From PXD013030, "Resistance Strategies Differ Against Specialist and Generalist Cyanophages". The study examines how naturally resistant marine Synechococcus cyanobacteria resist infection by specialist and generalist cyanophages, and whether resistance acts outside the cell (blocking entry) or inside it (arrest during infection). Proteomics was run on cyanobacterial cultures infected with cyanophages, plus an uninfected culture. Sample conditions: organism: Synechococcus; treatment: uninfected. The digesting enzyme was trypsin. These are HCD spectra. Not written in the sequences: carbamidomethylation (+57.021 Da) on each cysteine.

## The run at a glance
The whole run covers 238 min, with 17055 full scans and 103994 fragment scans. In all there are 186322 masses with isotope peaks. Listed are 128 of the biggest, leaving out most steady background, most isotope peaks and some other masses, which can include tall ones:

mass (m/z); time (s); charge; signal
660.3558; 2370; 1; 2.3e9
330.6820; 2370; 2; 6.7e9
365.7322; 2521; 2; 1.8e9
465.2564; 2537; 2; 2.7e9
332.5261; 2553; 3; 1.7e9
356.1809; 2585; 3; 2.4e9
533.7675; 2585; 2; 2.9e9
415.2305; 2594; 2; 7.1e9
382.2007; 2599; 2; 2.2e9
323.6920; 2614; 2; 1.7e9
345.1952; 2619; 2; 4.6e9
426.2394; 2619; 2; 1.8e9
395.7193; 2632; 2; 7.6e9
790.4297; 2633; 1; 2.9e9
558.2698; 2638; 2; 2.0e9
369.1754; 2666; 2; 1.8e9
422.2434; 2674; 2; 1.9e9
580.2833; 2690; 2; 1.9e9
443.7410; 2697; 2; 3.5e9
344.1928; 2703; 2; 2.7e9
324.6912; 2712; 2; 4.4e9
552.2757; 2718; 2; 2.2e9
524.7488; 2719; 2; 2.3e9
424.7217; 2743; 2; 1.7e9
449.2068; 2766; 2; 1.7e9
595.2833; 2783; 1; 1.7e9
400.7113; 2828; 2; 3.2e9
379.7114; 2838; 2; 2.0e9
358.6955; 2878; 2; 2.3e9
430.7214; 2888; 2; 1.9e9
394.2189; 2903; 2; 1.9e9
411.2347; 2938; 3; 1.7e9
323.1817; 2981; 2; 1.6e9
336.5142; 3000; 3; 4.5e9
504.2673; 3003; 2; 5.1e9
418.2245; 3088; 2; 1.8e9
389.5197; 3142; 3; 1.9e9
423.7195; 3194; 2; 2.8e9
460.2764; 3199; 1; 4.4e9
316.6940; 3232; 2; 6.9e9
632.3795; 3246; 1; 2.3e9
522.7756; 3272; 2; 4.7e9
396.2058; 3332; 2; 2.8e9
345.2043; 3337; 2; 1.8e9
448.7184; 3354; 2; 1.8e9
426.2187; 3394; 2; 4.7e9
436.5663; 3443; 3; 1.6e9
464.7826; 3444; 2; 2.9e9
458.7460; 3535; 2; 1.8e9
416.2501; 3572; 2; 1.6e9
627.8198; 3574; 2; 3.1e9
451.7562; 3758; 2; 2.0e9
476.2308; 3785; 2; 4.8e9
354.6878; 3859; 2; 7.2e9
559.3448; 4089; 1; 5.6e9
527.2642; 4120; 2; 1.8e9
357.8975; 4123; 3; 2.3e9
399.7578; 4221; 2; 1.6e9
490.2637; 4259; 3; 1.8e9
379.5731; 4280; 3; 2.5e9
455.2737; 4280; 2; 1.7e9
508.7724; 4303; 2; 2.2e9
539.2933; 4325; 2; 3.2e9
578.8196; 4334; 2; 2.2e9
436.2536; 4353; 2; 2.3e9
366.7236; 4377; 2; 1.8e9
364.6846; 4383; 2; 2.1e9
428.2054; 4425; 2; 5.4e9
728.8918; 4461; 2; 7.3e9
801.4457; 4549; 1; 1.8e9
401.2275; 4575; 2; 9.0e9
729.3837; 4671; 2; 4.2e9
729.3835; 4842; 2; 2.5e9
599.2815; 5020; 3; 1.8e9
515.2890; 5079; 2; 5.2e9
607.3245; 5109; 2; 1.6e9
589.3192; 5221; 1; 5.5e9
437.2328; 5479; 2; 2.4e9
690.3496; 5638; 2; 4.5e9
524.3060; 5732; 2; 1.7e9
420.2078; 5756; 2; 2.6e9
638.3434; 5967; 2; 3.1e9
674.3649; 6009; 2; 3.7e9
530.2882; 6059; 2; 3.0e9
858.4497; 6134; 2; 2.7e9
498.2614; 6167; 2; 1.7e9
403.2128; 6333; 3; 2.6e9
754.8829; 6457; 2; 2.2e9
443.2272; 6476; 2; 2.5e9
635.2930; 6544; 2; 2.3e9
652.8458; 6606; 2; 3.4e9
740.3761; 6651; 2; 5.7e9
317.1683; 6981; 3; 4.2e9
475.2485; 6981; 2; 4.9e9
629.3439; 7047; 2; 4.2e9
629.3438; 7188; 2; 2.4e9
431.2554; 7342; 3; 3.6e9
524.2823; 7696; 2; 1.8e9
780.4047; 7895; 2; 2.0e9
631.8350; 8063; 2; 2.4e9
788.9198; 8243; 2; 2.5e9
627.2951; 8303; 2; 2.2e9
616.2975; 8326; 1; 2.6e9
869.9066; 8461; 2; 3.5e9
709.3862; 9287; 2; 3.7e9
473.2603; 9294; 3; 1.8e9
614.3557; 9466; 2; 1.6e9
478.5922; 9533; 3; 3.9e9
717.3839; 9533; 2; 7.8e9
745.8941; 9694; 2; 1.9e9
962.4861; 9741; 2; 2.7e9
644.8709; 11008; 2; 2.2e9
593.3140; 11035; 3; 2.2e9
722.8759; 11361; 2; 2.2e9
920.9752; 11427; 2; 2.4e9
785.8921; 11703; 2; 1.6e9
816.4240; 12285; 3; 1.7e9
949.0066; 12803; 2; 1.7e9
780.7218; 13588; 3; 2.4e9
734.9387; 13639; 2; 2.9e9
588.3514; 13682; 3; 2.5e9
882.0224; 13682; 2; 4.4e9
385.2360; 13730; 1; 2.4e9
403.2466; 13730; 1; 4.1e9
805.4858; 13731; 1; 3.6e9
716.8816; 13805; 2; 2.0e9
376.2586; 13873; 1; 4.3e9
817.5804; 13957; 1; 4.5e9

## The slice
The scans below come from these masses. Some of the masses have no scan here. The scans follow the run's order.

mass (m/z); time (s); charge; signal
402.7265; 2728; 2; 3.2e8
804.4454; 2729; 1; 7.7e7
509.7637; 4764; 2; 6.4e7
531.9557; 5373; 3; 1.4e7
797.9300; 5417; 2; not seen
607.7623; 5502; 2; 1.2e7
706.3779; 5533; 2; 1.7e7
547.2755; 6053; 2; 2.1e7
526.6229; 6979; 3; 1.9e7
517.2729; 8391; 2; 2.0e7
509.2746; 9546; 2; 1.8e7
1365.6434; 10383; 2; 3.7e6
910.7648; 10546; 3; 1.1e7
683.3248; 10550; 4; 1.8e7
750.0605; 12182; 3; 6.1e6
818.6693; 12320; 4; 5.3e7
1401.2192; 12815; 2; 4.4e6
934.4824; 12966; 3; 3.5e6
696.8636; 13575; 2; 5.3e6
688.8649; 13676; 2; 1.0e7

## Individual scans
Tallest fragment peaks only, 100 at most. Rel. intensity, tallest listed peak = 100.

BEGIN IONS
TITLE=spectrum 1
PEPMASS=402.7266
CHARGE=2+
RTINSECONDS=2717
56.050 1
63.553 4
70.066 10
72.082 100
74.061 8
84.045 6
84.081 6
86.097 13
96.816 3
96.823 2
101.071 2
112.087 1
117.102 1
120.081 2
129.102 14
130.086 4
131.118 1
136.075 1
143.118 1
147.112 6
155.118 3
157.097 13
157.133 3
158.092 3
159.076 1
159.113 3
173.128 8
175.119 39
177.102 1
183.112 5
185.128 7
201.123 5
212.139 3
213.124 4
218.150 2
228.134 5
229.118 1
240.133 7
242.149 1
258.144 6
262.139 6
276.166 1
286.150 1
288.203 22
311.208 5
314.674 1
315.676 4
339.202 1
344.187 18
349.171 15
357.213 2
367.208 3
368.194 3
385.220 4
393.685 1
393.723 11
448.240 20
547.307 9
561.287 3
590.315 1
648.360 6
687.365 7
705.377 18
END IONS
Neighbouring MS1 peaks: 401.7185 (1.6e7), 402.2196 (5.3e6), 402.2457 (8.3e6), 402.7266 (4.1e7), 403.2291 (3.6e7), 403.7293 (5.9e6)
Leading candidate: VGTVVSDK
Estimated confidence: confident, 99%
Lower-ranked matches: none
Annotated peaks:
* 72.082 = immonium V
* 448.240 = y4+
* 344.187 = y7-H2O++
* 705.377 = y7+
* 349.171 = y3+
* 129.102 = a2+
* 157.097 = b2+
* 393.723 = prec-H2O++
* 547.307 = y5+
* 74.061 = immonium T
* 173.128 = int(TV-CO)
* 687.365 = y7-H2O+
* 240.133 = b3-H2O+
* 648.360 = y6+
* 147.112 = y1+
* 258.144 = b3+
* 84.081 = immonium K-NH3
* 262.139 = y2+
* 201.123 = int(TV)
* 183.112 = int(TV-H2O)
* 130.086 = y1-NH3+
* 315.676 = y6-H2O++
* 357.213 = b4+
* 159.076 = int(GT)
* 339.202 = b4-H2O+

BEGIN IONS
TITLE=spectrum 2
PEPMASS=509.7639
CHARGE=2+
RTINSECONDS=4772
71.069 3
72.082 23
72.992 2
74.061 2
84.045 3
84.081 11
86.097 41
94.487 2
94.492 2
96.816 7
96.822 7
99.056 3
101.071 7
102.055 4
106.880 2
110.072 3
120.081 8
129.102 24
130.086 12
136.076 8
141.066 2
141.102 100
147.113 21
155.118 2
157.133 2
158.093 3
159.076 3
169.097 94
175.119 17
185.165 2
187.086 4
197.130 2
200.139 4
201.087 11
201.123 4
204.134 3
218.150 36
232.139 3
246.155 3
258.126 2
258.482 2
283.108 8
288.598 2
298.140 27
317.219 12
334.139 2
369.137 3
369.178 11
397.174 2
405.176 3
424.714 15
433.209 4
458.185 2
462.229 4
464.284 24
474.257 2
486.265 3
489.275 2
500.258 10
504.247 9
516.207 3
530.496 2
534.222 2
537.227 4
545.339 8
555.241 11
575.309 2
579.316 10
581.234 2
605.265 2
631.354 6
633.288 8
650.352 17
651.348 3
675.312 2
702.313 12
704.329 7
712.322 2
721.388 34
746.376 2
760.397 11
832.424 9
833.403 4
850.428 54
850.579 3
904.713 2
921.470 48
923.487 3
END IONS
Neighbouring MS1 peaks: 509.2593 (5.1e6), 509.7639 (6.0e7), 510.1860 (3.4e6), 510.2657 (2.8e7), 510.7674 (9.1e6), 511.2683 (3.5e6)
Leading candidate: PAEAADFVAK
Estimated confidence: confident, 99%
Lower-ranked matches: none
Annotated peaks:
* 141.102 = a2+
* 169.097 = b2+
* 850.428 = y8+
* 921.470 = y9+
* 218.150 = y2+
* 721.388 = y7+
* 298.140 = b3+
* 129.102 = y1-H2O+
* 464.284 = y4+
* 72.082 = immonium V
* 147.113 = y1+
* 650.352 = y6+
* 130.086 = y1-NH3+
* 317.219 = y3+
* 702.313 = b7+
* 84.081 = immonium K-NH3
* 369.178 = b4+
* 201.087 = int(AE)
* 555.241 = b6+
* 579.316 = y5+
* 832.424 = y8-H2O+
* 120.081 = immonium F
* 833.403 = y8-NH3+
* 201.123 = y2-NH3+
* 102.055 = immonium E
* 200.139 = y2-H2O+
* 433.209 = int(ADFV)
* 537.227 = b6-H2O+
* 405.176 = int(AADF)
* 84.045 = immonium E-H2O
* 334.139 = int(ADF)

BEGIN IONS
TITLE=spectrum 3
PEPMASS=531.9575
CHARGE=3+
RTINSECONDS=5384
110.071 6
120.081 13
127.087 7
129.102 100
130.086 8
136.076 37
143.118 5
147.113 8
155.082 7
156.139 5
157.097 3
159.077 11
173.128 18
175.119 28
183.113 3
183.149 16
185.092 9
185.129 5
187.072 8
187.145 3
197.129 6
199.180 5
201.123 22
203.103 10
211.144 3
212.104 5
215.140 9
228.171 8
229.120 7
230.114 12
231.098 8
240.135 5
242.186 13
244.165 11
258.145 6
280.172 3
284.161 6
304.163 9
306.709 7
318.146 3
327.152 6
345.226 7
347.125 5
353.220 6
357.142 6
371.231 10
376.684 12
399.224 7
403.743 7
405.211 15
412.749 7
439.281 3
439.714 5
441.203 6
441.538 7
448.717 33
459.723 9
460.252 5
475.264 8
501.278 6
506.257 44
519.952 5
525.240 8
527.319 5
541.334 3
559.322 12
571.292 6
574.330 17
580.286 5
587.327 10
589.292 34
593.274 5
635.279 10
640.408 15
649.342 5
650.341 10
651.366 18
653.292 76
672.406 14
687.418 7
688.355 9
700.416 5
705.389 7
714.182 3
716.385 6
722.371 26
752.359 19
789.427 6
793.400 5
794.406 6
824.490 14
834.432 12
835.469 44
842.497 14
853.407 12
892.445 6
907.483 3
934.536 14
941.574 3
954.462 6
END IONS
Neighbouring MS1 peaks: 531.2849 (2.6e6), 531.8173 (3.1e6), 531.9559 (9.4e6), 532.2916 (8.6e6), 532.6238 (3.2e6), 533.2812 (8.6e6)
Leading candidate: LKEIGVTTVM(ox)TTER
Estimated confidence: confident, 99%
Lower-ranked matches: none
Annotated peaks:
* 653.292 = y5+
* 506.257 = y4+
* 589.292 = y5-CH4SO+
* 175.119 = y1+
* 752.359 = y6+
* 405.211 = y3+
* 640.408 = b6+
* 842.497 = b8+
* 824.490 = b8-H2O+
* 242.186 = b2+
* 853.407 = y7+
* 376.684 = y6++
* 371.231 = b3+
* 635.279 = y5-H2O+
* 304.163 = y2+
* 399.224 = int(EIGV)
* 412.749 = b8-H2O++
* 954.462 = y8+
* 353.220 = b3-H2O+
* 258.145 = int(GVT)
* 327.152 = y5++
* 240.135 = int(GVT-H2O)
* 541.334 = b5+
* 318.146 = y5-H2O++
* 941.574 = b9+

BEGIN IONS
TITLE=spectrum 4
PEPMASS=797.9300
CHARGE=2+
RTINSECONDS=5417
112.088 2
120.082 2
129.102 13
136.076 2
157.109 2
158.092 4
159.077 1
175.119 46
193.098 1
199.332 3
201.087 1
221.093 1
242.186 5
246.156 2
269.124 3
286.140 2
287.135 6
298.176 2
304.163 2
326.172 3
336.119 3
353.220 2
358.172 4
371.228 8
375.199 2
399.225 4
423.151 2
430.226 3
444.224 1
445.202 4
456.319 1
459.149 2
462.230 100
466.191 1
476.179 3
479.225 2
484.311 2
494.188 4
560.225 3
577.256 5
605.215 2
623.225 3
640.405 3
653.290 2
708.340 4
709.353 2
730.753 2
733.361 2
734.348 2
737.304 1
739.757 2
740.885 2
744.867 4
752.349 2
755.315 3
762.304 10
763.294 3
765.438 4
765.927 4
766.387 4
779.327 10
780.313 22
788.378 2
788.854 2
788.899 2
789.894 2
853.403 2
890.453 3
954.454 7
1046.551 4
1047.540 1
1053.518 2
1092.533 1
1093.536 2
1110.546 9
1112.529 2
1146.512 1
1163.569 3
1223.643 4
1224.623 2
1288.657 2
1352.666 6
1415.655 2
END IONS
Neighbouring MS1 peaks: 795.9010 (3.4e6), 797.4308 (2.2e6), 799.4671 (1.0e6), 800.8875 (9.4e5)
Leading candidate: LKEIGVTTVM(ox)TTER picked at isotope +1
Estimated confidence: confident, 99%
Lower-ranked matches: none
Annotated peaks:
* 175.119 = y1+
* 1110.546 = y10+
* 371.228 = b3+
* 954.454 = y8+
* 1352.666 = y12+
* 287.135 = y2-NH3+
* 242.186 = b2+
* 158.092 = y1-NH3+
* 1046.551 = y10-CH4SO+
* 399.225 = int(EIGV)
* 890.453 = y8-CH4SO+
* 640.405 = b6+
* 740.885 = y13++
* 304.163 = y2+
* 484.311 = b4+
* 1053.518 = y9+
* 157.109 = y1-H2O+
* 752.349 = y6+
* 853.403 = y7+
* 734.348 = y6-H2O+
* 1093.536 = y10-H2O+ 13C
* 112.088 = immonium R-NH3
* 353.220 = b3-H2O+
* 653.290 = y5+
* 456.319 = a4+
* 1092.533 = y10-H2O+

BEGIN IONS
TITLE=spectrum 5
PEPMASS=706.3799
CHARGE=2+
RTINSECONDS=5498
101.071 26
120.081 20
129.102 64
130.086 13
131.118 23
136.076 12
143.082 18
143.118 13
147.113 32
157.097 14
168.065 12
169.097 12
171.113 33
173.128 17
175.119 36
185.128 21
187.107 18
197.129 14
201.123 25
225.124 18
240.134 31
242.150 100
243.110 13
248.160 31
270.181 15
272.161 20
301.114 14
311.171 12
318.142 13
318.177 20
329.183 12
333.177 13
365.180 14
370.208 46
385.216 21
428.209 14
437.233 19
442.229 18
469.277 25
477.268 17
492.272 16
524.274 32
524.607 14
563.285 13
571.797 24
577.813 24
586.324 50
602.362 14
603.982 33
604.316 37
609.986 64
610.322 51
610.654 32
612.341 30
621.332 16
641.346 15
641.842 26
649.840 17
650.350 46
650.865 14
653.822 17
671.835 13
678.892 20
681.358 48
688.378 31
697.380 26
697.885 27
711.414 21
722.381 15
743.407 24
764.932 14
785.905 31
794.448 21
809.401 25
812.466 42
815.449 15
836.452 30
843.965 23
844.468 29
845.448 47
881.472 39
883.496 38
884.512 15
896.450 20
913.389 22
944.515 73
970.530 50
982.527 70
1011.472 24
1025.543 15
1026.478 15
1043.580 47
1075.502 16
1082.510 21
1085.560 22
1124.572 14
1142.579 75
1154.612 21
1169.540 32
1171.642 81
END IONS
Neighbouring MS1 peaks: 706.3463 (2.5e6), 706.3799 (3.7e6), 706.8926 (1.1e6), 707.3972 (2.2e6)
Leading candidate: LGVGDSATVNLHTK
Estimated confidence: confident, 99%
Lower-ranked matches: none
Annotated peaks:
* 1142.579 = y11+
* 129.102 = y1-H2O+
* 970.530 = y9+
* 812.466 = y7+
* 883.496 = y8+
* 171.113 = b2+
* 147.113 = y1+
* 248.160 = y2+
* 612.341 = y5+
* 697.885 = prec-H2O++ 13C
* 697.380 = prec-H2O++
* 571.797 = y11++
* 1085.560 = y10+
* 711.414 = y6+
* 385.216 = y3+
* 794.448 = y7-H2O+
* 272.161 = int(ATV)
* 896.450 = b10-H2O+
* 442.229 = b5+
* 649.840 = y13++
* 621.332 = y12++
* 270.181 = b3+
* 1124.572 = y11-H2O+
* 130.086 = y1-NH3+
* 143.118 = a2+
* 563.285 = y11-NH3++
Probably co-isolated: IQQVVNELRGEK (2+), giving b2+ 242.150, y3+ 333.177, b3+ 370.208, b4+ 469.277, y5+ 602.362, y7+ 845.448, y8+ 944.515, y9+ 1043.580, y10+ 1171.642

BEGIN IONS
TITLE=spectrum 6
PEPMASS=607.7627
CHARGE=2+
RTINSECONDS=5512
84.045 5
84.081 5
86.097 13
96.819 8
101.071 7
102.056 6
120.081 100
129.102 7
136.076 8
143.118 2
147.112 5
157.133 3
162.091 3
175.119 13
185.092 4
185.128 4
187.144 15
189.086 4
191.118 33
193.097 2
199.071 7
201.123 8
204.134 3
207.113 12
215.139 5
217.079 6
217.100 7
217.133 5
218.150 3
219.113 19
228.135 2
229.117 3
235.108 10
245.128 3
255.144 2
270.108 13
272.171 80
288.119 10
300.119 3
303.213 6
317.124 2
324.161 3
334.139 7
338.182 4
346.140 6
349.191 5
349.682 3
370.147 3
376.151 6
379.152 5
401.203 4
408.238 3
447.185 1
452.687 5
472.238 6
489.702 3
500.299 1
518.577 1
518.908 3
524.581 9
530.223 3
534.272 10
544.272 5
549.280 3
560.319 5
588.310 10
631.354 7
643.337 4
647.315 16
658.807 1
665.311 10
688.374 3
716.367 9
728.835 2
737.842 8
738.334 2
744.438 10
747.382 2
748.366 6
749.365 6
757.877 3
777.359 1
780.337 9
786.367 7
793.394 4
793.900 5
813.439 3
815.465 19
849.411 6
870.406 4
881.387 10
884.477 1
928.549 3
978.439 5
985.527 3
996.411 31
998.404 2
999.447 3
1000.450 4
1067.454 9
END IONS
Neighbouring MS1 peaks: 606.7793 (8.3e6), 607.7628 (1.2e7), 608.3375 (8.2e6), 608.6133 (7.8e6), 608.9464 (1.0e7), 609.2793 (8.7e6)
Leading candidate: FADTDMGQMAK
Estimated confidence: confident, 99%
Lower-ranked matches: none
Annotated peaks:
* 120.081 = immonium F
* 191.118 = a2+
* 996.411 = y9+
* 219.113 = b2+
* 270.108 = int(ADT-H2O)
* 881.387 = y8+
* 534.272 = y5+
* 665.311 = y6+
* 288.119 = int(ADT)
* 1067.454 = y10+
* 780.337 = y7+
* 201.123 = y2-NH3+
* 129.102 = y1-H2O+
* 334.139 = b3+
* 101.071 = immonium Q
* 84.045 = immonium Q-NH3
* 147.112 = y1+
* 84.081 = immonium K-NH3
* 349.191 = y3+
* 218.150 = y2+
* 489.702 = y9-H2O++

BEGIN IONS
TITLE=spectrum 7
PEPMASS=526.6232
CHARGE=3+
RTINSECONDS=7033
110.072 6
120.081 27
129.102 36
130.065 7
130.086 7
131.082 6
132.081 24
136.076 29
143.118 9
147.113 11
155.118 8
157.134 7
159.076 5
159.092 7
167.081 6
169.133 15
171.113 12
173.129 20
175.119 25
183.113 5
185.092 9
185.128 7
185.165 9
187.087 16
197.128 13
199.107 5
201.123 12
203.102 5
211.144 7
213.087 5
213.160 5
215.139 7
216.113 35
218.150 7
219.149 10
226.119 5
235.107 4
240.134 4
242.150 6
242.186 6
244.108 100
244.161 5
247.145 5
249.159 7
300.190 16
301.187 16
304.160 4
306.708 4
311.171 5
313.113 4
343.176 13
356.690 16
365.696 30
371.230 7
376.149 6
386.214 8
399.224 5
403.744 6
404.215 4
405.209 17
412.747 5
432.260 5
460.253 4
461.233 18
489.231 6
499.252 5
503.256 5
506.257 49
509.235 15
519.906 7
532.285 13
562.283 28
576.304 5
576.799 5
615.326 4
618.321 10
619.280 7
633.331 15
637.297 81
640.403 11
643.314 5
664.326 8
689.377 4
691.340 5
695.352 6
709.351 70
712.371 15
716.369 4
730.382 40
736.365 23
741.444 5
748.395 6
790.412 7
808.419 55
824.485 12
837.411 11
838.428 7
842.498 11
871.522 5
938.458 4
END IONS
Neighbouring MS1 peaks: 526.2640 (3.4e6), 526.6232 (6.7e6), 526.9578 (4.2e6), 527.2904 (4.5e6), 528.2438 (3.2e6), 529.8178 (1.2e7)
Compared with scan 3, the neutral mass is about 16.00 Da lighter. Recurring here: scan 3's b2+, b3+, b6+, b8+, y1+, y2+, y3+ and y4+. Moved by the same mass: scan 3's y5+ to 637.297, y6+ to 736.365, y7+ to 837.411, y8+ to 938.458.
Leading candidate: LKEIGVTTVMTTER
Estimated confidence: confident, 99%
Lower-ranked matches: none
Annotated peaks:
* 637.297 = y5+
* 506.257 = y4+
* 175.119 = y1+
* 736.365 = y6+
* 405.209 = y3+
* 824.485 = b8-H2O+
* 842.498 = b8+
* 640.403 = b6+
* 837.411 = y7+
* 619.280 = y5-H2O+
* 371.230 = b3+
* 489.231 = y4-NH3+
* 242.186 = b2+
* 399.224 = int(EIGV)
* 741.444 = b7+
* 412.747 = b8-H2O++
* 304.160 = y2+
* 938.458 = y8+

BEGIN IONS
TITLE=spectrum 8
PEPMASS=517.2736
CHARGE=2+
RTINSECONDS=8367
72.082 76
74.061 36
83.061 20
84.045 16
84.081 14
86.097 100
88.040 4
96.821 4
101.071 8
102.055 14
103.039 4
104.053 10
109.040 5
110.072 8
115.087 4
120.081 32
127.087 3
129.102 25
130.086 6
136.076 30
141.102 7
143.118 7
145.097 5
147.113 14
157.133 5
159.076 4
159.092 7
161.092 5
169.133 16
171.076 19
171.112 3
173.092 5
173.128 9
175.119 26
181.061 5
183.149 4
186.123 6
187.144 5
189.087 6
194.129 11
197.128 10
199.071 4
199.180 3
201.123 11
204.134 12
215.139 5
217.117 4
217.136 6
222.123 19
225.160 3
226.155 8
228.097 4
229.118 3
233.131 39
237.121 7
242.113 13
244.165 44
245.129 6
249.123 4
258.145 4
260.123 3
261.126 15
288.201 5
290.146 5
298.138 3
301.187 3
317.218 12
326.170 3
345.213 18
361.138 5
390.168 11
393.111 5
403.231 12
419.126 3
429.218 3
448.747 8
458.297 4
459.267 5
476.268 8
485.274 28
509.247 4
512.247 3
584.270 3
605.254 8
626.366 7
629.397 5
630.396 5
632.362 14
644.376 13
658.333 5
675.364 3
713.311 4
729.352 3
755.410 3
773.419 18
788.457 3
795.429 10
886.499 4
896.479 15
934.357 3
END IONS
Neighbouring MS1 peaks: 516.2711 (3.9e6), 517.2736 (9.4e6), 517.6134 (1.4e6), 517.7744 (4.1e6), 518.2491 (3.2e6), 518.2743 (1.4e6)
Leading candidate: M(ox)LEWLTPK
Estimated confidence: confident, 99%
Lower-ranked matches: none
Annotated peaks:
* 86.097 = immonium L/I
* 244.165 = y2+
* 233.131 = a2+
* 74.061 = immonium T
* 485.274 = prec-CH4SO++
* 129.102 = y1-H2O+
* 345.213 = y3+
* 773.419 = y6+
* 84.045 = immonium E-H2O
* 261.126 = b2+
* 84.081 = immonium K-NH3
* 102.055 = immonium E
* 147.113 = y1+
* 644.376 = y5+
* 390.168 = b3+
* 104.053 = immonium M
* 197.128 = b2-CH4SO+
* 226.155 = y2-H2O+
* 626.366 = y5-H2O+
* 159.092 = immonium W
* 130.086 = y1-NH3+
* 886.499 = y7+
* 458.297 = y4+
* 326.170 = b3-CH4SO+
* 755.410 = y6-H2O+
* 512.247 = b4-CH4SO+

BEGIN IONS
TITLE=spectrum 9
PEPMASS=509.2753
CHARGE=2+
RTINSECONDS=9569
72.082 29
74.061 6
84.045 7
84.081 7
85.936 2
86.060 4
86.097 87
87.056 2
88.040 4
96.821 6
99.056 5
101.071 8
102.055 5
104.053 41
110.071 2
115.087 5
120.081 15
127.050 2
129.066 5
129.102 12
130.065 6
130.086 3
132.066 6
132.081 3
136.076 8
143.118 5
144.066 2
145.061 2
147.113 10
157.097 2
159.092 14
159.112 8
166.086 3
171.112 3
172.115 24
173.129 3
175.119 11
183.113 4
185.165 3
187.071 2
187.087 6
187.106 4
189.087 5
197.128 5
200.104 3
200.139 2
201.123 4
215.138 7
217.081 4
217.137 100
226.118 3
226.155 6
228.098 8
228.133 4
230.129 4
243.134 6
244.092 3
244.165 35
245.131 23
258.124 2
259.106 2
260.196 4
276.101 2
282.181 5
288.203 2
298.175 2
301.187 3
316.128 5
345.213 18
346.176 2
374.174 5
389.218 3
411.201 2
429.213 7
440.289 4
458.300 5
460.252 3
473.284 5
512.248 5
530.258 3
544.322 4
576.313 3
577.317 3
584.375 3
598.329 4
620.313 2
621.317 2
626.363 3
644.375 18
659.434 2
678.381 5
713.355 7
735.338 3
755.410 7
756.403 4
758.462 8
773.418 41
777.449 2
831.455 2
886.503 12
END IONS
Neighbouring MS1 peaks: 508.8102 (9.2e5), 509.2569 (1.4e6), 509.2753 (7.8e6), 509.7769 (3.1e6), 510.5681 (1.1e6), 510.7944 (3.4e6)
Against scan 8, the neutral mass is about 16.00 Da lighter. Recurring here: that scan's y1+, y2+, y3+, y4+, y5+, y6+ and y7+. Shifted by that mass: scan 8's b2+ to 245.131, b3+ to 374.174.
Leading candidate: MLEWLTPK
Estimated confidence: confident, 99%
Lower-ranked matches: none
Annotated peaks:
* 217.137 = a2+
* 86.097 = immonium L/I
* 104.053 = immonium M
* 773.418 = y6+
* 244.165 = y2+
* 245.131 = b2+
* 345.213 = y3+
* 644.375 = y5+
* 159.092 = immonium W
* 886.503 = y7+
* 129.102 = y1-H2O+
* 147.113 = y1+
* 84.045 = immonium E-H2O
* 84.081 = immonium K-NH3
* 755.410 = y6-H2O+
* 215.138 = int(LT)
* 429.213 = int(LEW)
* 226.155 = y2-H2O+
* 74.061 = immonium T
* 243.134 = int(LE)
* 102.055 = immonium E
* 374.174 = b3+
* 316.128 = int(EW)
* 458.300 = y4+
* 197.128 = int(LT-H2O)
* 440.289 = y4-H2O+
* 530.258 = int(EWLT)
* 130.086 = y1-NH3+
* 626.363 = y5-H2O+
* 411.201 = int(LEW-H2O)
* 346.176 = a3+

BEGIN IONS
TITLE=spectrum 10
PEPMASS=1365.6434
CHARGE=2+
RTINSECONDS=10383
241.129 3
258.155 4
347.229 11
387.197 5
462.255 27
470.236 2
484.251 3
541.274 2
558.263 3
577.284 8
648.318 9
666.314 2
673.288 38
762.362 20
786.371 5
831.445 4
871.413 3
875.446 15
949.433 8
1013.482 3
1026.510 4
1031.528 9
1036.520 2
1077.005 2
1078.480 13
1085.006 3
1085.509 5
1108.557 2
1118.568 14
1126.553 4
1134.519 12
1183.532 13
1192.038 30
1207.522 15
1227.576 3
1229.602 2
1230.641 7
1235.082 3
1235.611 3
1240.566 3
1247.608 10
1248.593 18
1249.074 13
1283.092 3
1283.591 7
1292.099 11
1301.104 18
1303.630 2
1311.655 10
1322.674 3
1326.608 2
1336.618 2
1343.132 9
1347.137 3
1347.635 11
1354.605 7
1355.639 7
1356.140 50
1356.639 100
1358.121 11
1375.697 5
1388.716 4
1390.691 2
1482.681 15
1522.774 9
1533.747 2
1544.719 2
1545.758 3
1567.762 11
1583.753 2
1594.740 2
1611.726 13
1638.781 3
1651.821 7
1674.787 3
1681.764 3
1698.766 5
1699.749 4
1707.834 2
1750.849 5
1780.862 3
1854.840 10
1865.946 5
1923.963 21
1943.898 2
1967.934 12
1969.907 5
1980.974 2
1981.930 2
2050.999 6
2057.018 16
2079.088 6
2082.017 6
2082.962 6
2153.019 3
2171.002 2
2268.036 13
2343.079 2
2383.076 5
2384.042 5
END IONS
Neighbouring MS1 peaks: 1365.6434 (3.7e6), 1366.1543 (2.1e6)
Leading candidate: TREGNDLYEEFKESGVINADDLSK picked at isotope +1
Estimated confidence: confident, 99%
Lower-ranked matches: none
Annotated peaks:
* 1356.639 = prec-NH3++
* 1356.140 = prec-H2O++
* 673.288 = b6+
* 1192.038 = b21++
* 462.255 = y4+
* 762.362 = y7+
* 1248.593 = b22++
* 2057.018 = y18+
* 1482.681 = b12+
* 1207.522 = b10+
* 875.446 = y8+
* 1118.568 = y11+
* 2268.036 = b20+
* 1611.726 = b13+
* 1183.532 = b21-NH3++
* 1078.480 = b9+
* 1134.519 = b20++
* 1967.934 = b17+
* 347.229 = y3+
* 1292.099 = b23++
* 1854.840 = b16+
* 1247.608 = y12+
* 648.318 = y6+
* 1522.774 = y14+
* 1031.528 = y10+
* 949.433 = b8+
* 577.284 = y5+
* 1354.605 = b11+
* 1651.821 = y15+
* 1283.591 = b23-NH3++
* 786.371 = b7+
* 1698.766 = b14+
* 387.197 = b3+
* 1375.697 = y13+
* 2383.076 = b21+
* 258.155 = b2+
* 1780.862 = y16+
* 2153.019 = b19+
* 1283.092 = b23-H2O++
* 558.263 = b5+
* 1227.576 = y22-H2O++
* 241.129 = b2-NH3+
* 1681.764 = b14-NH3+
* 1077.005 = b19++
* 1229.602 = y12-H2O+
* 1943.898 = y17+
* 2343.079 = y21+

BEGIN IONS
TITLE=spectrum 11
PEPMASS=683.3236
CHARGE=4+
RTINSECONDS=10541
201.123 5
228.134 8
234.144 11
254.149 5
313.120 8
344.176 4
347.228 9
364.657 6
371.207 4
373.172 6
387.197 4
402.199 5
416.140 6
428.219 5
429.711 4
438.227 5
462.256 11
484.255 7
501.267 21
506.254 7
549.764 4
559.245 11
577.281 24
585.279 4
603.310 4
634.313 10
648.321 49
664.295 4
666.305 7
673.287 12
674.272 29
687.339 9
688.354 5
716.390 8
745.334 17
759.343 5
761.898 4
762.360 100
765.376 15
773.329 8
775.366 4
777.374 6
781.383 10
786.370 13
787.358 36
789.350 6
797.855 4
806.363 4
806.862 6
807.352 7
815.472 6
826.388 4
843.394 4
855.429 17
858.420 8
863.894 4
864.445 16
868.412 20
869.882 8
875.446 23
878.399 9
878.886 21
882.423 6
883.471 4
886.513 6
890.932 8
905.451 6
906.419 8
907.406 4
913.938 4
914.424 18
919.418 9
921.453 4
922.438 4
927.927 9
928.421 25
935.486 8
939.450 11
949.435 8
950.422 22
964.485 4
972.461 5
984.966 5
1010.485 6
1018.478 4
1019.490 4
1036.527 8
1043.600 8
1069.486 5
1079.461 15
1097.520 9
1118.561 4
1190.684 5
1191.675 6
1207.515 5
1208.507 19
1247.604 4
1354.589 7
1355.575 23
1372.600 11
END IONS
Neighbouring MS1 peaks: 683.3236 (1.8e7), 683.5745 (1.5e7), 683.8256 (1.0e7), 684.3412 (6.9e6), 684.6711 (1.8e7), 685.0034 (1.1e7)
Leading candidate: TREGN(deam)DLYEEFKESGVINADDLSK
Estimated confidence: probable, 95%
Lower-ranked matches: none
Annotated peaks:
* 762.360 = y7+
* 648.321 = y6+
* 787.358 = b7+
* 674.272 = b6+
* 928.421 = b16++
* 577.281 = y5+
* 1355.575 = b11+
* 875.446 = y8+
* 950.422 = b8+
* 878.886 = b15++
* 1208.507 = b10+
* 745.334 = y7-NH3+
* 1079.461 = b9+
* 462.256 = y4+
* 559.245 = b5+
* 234.144 = y2+
* 347.228 = y3+
* 919.418 = b16-H2O++
* 890.932 = y16++
* 228.134 = int(IN)
* 869.882 = b15-H2O++
* 858.420 = y8-NH3+
* 416.140 = int(NADD)
* 882.423 = y16-NH3++
* 806.862 = b13++
* 373.172 = y7-NH3++
* 201.123 = int(LS)
* 438.227 = y8++
* 688.354 = y13++
* 402.199 = int(KESG)
* 972.461 = y17++
* 984.966 = b17++
* 797.855 = b13-H2O++
* 429.711 = y8-NH3++
* 1247.604 = y12+
* 387.197 = b3+
* 761.898 = y14++
* 1118.561 = y11+

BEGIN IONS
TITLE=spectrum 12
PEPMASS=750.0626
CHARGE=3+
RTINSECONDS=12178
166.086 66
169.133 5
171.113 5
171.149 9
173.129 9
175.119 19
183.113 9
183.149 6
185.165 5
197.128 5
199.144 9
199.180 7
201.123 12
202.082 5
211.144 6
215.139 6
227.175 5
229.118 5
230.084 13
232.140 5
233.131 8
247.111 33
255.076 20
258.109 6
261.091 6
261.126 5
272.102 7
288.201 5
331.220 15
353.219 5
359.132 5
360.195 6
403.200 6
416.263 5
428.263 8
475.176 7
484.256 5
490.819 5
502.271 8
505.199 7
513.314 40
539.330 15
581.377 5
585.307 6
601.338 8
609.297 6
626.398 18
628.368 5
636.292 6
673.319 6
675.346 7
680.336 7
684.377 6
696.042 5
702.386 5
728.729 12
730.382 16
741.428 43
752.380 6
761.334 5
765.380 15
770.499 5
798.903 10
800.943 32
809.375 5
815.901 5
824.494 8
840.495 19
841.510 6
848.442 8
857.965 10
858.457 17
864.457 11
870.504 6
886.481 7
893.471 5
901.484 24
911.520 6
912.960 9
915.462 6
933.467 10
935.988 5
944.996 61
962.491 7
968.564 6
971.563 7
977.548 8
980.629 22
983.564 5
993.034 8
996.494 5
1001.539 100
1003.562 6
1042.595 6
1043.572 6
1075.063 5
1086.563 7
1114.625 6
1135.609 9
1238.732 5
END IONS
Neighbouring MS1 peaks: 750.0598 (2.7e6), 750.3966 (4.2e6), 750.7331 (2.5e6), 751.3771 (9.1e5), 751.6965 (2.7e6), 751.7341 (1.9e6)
Leading candidate: VM(ox)LSSNPELLQLYQAVDRR
Estimated confidence: probable, 90%
Lower-ranked matches: none
Annotated peaks:
* 1001.539 = y17++
* 944.996 = y16++
* 247.111 = b2+
* 800.943 = y13++
* 901.484 = y15++
* 175.119 = y1+
* 331.220 = y2+
* 728.729 = prec-CH4SO+++
* 857.965 = y14++
* 183.113 = b2-CH4SO+
* 502.271 = y8-NH3++
* 993.034 = y17-NH3++
* 360.195 = b3+
* 935.988 = y16-H2O++
* 1075.063 = y18++

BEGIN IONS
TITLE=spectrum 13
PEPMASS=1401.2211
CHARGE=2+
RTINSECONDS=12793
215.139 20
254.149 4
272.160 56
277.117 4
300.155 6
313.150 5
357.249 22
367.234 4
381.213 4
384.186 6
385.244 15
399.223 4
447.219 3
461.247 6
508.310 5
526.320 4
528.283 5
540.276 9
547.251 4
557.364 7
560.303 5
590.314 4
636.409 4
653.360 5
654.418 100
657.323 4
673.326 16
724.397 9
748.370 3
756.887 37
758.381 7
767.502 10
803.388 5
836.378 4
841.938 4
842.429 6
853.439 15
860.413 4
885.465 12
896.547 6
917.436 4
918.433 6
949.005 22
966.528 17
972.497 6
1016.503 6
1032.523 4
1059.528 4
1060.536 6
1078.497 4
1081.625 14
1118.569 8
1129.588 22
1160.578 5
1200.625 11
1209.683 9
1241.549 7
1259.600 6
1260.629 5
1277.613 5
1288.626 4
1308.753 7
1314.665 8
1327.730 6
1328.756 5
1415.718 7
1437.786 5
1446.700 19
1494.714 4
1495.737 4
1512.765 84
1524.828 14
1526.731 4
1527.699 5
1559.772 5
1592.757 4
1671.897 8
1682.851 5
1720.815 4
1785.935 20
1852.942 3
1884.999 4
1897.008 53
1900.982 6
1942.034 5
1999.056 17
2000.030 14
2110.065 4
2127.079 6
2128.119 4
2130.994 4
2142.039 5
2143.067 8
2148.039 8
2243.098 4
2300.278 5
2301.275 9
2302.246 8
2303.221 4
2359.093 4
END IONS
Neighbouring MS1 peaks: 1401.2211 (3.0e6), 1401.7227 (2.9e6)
Leading candidate: EGLVFEQGGVNFSEVQGQELPPSILK
Estimated confidence: confident, 99%
Lower-ranked matches: none
Annotated peaks:
* 654.418 = y6+
* 272.160 = a3+
* 1785.935 = y16+
* 1999.056 = y19+
* 1081.625 = y10+
* 1524.828 = y14+
* 767.502 = y7+
* 1209.683 = y11+
* 1671.897 = y15+
* 2148.039 = b20+
* 557.364 = y5+
* 1308.753 = y12+
* 1016.503 = b10+
* 1259.600 = b12-H2O+
* 896.547 = y8+
* 300.155 = b3+
* 1942.034 = y18+
* 508.310 = int(PPSIL)
* 528.283 = b5-H2O+
* 1437.786 = y13+
* 1277.613 = b12+
* 803.388 = b7+
* 860.413 = b8+
* 381.213 = b4-H2O+
* 657.323 = b6-H2O+
* 2110.065 = y20-NH3+
* 636.409 = y6-H2O+
* 917.436 = b9+
* 1884.999 = y17+
* 1592.757 = b15+
* 399.223 = b4+
* 2130.994 = b20-NH3+
* 1720.815 = b16+

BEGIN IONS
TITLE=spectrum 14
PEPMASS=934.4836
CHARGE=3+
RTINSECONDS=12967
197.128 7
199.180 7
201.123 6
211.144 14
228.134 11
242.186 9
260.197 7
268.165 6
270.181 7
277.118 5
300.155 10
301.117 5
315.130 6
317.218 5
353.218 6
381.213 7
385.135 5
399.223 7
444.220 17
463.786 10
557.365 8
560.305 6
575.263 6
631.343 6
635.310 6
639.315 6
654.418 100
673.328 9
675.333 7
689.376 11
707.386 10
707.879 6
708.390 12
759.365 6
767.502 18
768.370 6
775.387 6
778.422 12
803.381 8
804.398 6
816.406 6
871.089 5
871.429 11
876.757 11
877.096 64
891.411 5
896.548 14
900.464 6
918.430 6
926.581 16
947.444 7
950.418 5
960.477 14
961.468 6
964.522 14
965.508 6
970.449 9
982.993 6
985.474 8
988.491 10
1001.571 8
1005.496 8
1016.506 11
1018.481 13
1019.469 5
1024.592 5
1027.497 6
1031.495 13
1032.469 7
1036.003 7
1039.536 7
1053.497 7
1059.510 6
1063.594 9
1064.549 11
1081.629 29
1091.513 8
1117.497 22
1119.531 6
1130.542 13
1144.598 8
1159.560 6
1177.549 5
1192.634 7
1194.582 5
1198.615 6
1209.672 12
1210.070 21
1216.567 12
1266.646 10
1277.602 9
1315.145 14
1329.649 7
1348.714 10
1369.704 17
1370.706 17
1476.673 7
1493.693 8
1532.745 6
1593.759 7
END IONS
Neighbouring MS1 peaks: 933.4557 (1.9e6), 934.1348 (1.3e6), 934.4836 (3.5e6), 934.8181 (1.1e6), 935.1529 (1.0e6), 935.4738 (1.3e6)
Same neutral mass as scan 13, in a different charge state, but 3 min later. The peaks in common include that scan's b10+, b12+, y5+, y6+, y7+, y8+, y10+ and y11+.
Leading candidate: EGLVFEQGGVNFSEVQGQELPPSILK
Estimated confidence: confident, 99%
Lower-ranked matches: none
Annotated peaks:
* 654.418 = y6+
* 1081.629 = y10+
* 767.502 = y7+
* 896.548 = y8+
* 1130.542 = b11+
* 1209.672 = y11+
* 1016.506 = b10+
* 300.155 = b3+
* 242.186 = y2-H2O+
* 1277.602 = b12+
* 1493.693 = b14+
* 803.381 = b7+
* 557.365 = y5+
* 675.333 = b6+
* 381.213 = b4-H2O+
* 260.197 = y2+
* 270.181 = y5-H2O++
* 399.223 = b4+
* 1476.673 = b14-NH3+
* 315.130 = int(EQG)
* 1024.592 = y9+

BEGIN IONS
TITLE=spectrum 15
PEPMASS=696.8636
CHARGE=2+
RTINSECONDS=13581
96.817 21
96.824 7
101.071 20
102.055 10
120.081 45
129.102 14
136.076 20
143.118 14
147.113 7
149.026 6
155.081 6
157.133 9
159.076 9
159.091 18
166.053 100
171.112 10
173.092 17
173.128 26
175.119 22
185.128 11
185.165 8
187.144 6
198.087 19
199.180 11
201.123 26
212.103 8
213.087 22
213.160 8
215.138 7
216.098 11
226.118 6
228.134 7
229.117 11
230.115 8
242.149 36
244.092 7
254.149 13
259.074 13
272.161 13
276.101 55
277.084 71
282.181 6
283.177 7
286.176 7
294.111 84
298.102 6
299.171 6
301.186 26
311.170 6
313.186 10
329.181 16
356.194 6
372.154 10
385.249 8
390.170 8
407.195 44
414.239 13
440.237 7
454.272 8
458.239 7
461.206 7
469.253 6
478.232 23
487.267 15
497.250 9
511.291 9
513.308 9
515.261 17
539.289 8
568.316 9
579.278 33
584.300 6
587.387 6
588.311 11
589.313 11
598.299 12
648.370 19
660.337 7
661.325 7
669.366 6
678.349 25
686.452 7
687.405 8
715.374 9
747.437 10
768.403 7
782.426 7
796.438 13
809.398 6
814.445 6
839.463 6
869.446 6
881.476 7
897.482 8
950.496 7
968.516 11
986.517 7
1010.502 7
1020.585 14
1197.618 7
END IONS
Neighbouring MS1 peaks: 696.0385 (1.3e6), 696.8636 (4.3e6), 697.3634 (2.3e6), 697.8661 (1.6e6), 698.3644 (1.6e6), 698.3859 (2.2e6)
Leading candidate: GTGLWTVVTALQM(ox)
Estimated confidence: confident, 99%
Lower-ranked matches: none
Annotated peaks:
* 166.053 = y1+
* 294.111 = y2+
* 277.084 = y2-NH3+
* 276.101 = y2-H2O+
* 407.195 = y3+
* 579.278 = y5+
* 301.186 = a4+
* 678.349 = y6+
* 478.232 = y4+
* 101.071 = immonium Q
* 198.087 = b3-H2O+
* 159.091 = immonium W
* 515.261 = b5+
* 329.181 = b4+
* 487.267 = a5+
* 254.149 = int(TGL-H2O)
* 272.161 = int(TGL)
* 796.438 = b8-H2O+
* 598.299 = b6-H2O+
* 968.516 = b10-H2O+
* 216.098 = b3+
* 102.055 = y1-CH4SO+
* 313.186 = int(ALQ)
* 715.374 = b7+
* 159.076 = b2+
* 497.250 = b5-H2O+
* 390.170 = y3-NH3+
* 230.115 = y2-CH4SO+
* 897.482 = b9-H2O+
* 661.325 = y6-NH3+
* 286.176 = int(TAL)
* 458.239 = int(TGLW)
* 461.206 = y4-NH3+
* 660.337 = y6-H2O+
* 814.445 = b8+
* 311.170 = b4-H2O+

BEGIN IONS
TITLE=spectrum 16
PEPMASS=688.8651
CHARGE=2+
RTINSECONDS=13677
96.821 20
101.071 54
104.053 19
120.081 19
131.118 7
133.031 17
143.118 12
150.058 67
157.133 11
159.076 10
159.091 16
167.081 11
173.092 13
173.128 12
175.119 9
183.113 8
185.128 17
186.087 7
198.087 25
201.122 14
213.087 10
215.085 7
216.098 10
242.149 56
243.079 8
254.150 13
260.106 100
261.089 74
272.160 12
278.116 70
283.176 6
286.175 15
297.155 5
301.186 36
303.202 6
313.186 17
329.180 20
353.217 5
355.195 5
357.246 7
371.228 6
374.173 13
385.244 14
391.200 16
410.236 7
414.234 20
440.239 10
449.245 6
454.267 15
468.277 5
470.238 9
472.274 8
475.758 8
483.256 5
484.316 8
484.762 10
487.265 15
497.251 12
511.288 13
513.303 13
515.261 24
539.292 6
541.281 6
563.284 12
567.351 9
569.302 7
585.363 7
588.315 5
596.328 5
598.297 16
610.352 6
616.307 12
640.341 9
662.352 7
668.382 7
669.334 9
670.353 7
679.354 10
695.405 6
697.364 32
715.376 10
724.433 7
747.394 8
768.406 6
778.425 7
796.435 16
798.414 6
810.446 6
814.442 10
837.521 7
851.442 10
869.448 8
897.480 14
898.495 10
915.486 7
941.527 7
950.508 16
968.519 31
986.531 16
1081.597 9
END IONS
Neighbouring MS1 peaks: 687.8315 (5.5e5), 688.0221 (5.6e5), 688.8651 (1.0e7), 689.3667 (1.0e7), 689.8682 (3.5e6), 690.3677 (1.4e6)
Relative to scan 15, this peptide measures about 16.00 Da lighter. Recurring here: scan 15's b2+, b3+, b4+, b5+, b7+ and b8+. Shifted by that mass: that scan's y1+ to 150.058, y2+ to 278.116, y3+ to 391.200, y5+ to 563.284, y6+ to 662.352.
Leading candidate: GTGLWTVVTALQM
Estimated confidence: confident, 99%
Lower-ranked matches: none
Annotated peaks:
* 260.106 = y2-H2O+
* 261.089 = y2-NH3+
* 278.116 = y2+
* 150.058 = y1+
* 101.071 = immonium Q
* 301.186 = a4+
* 697.364 = b7-H2O+
* 968.519 = b10-H2O+
* 198.087 = b3-H2O+
* 515.261 = b5+
* 329.180 = b4+
* 414.234 = int(TALQ)
* 104.053 = immonium M
* 313.186 = int(ALQ)
* 391.200 = y3+
* 796.435 = b8-H2O+
* 159.091 = immonium W
* 598.297 = b6-H2O+
* 986.531 = b10+
* 487.265 = a5+
* 286.175 = int(TAL)
* 897.480 = b9-H2O+
* 385.244 = int(VTAL)
* 254.150 = int(TGL-H2O)
* 374.173 = y3-NH3+
* 497.251 = b5-H2O+
* 616.307 = b6+
* 563.284 = y5+
* 272.160 = int(TGL)
* 715.376 = b7+
* 814.442 = b8+
* 216.098 = b3+
* 159.076 = b2+
* 1081.597 = b11-H2O+
* 915.486 = b9+
* 662.352 = y6+
* 371.228 = int(VVTA)
* 588.315 = a6+

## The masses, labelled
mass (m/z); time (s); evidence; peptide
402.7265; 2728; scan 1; VGTVVSDK
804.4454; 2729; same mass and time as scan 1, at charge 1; VGTVVSDK
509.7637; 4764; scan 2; PAEAADFVAK
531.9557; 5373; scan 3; LKEIGVTTVM(ox)TTER
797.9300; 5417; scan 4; LKEIGVTTVM(ox)TTER picked at isotope +1
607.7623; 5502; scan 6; FADTDMGQMAK
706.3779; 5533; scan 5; LGVGDSATVNLHTK
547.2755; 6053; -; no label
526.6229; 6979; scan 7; LKEIGVTTVMTTER
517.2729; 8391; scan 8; M(ox)LEWLTPK
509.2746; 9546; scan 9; MLEWLTPK
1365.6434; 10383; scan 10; TREGNDLYEEFKESGVINADDLSK picked at isotope +1
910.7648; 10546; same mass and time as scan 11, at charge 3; TREGN(deam)DLYEEFKESGVINADDLSK
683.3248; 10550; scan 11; TREGN(deam)DLYEEFKESGVINADDLSK
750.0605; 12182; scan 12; VM(ox)LSSNPELLQLYQAVDRR
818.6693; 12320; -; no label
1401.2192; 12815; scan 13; EGLVFEQGGVNFSEVQGQELPPSILK
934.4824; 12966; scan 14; EGLVFEQGGVNFSEVQGQELPPSILK
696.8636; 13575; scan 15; GTGLWTVVTALQM(ox)
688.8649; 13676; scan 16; GTGLWTVVTALQM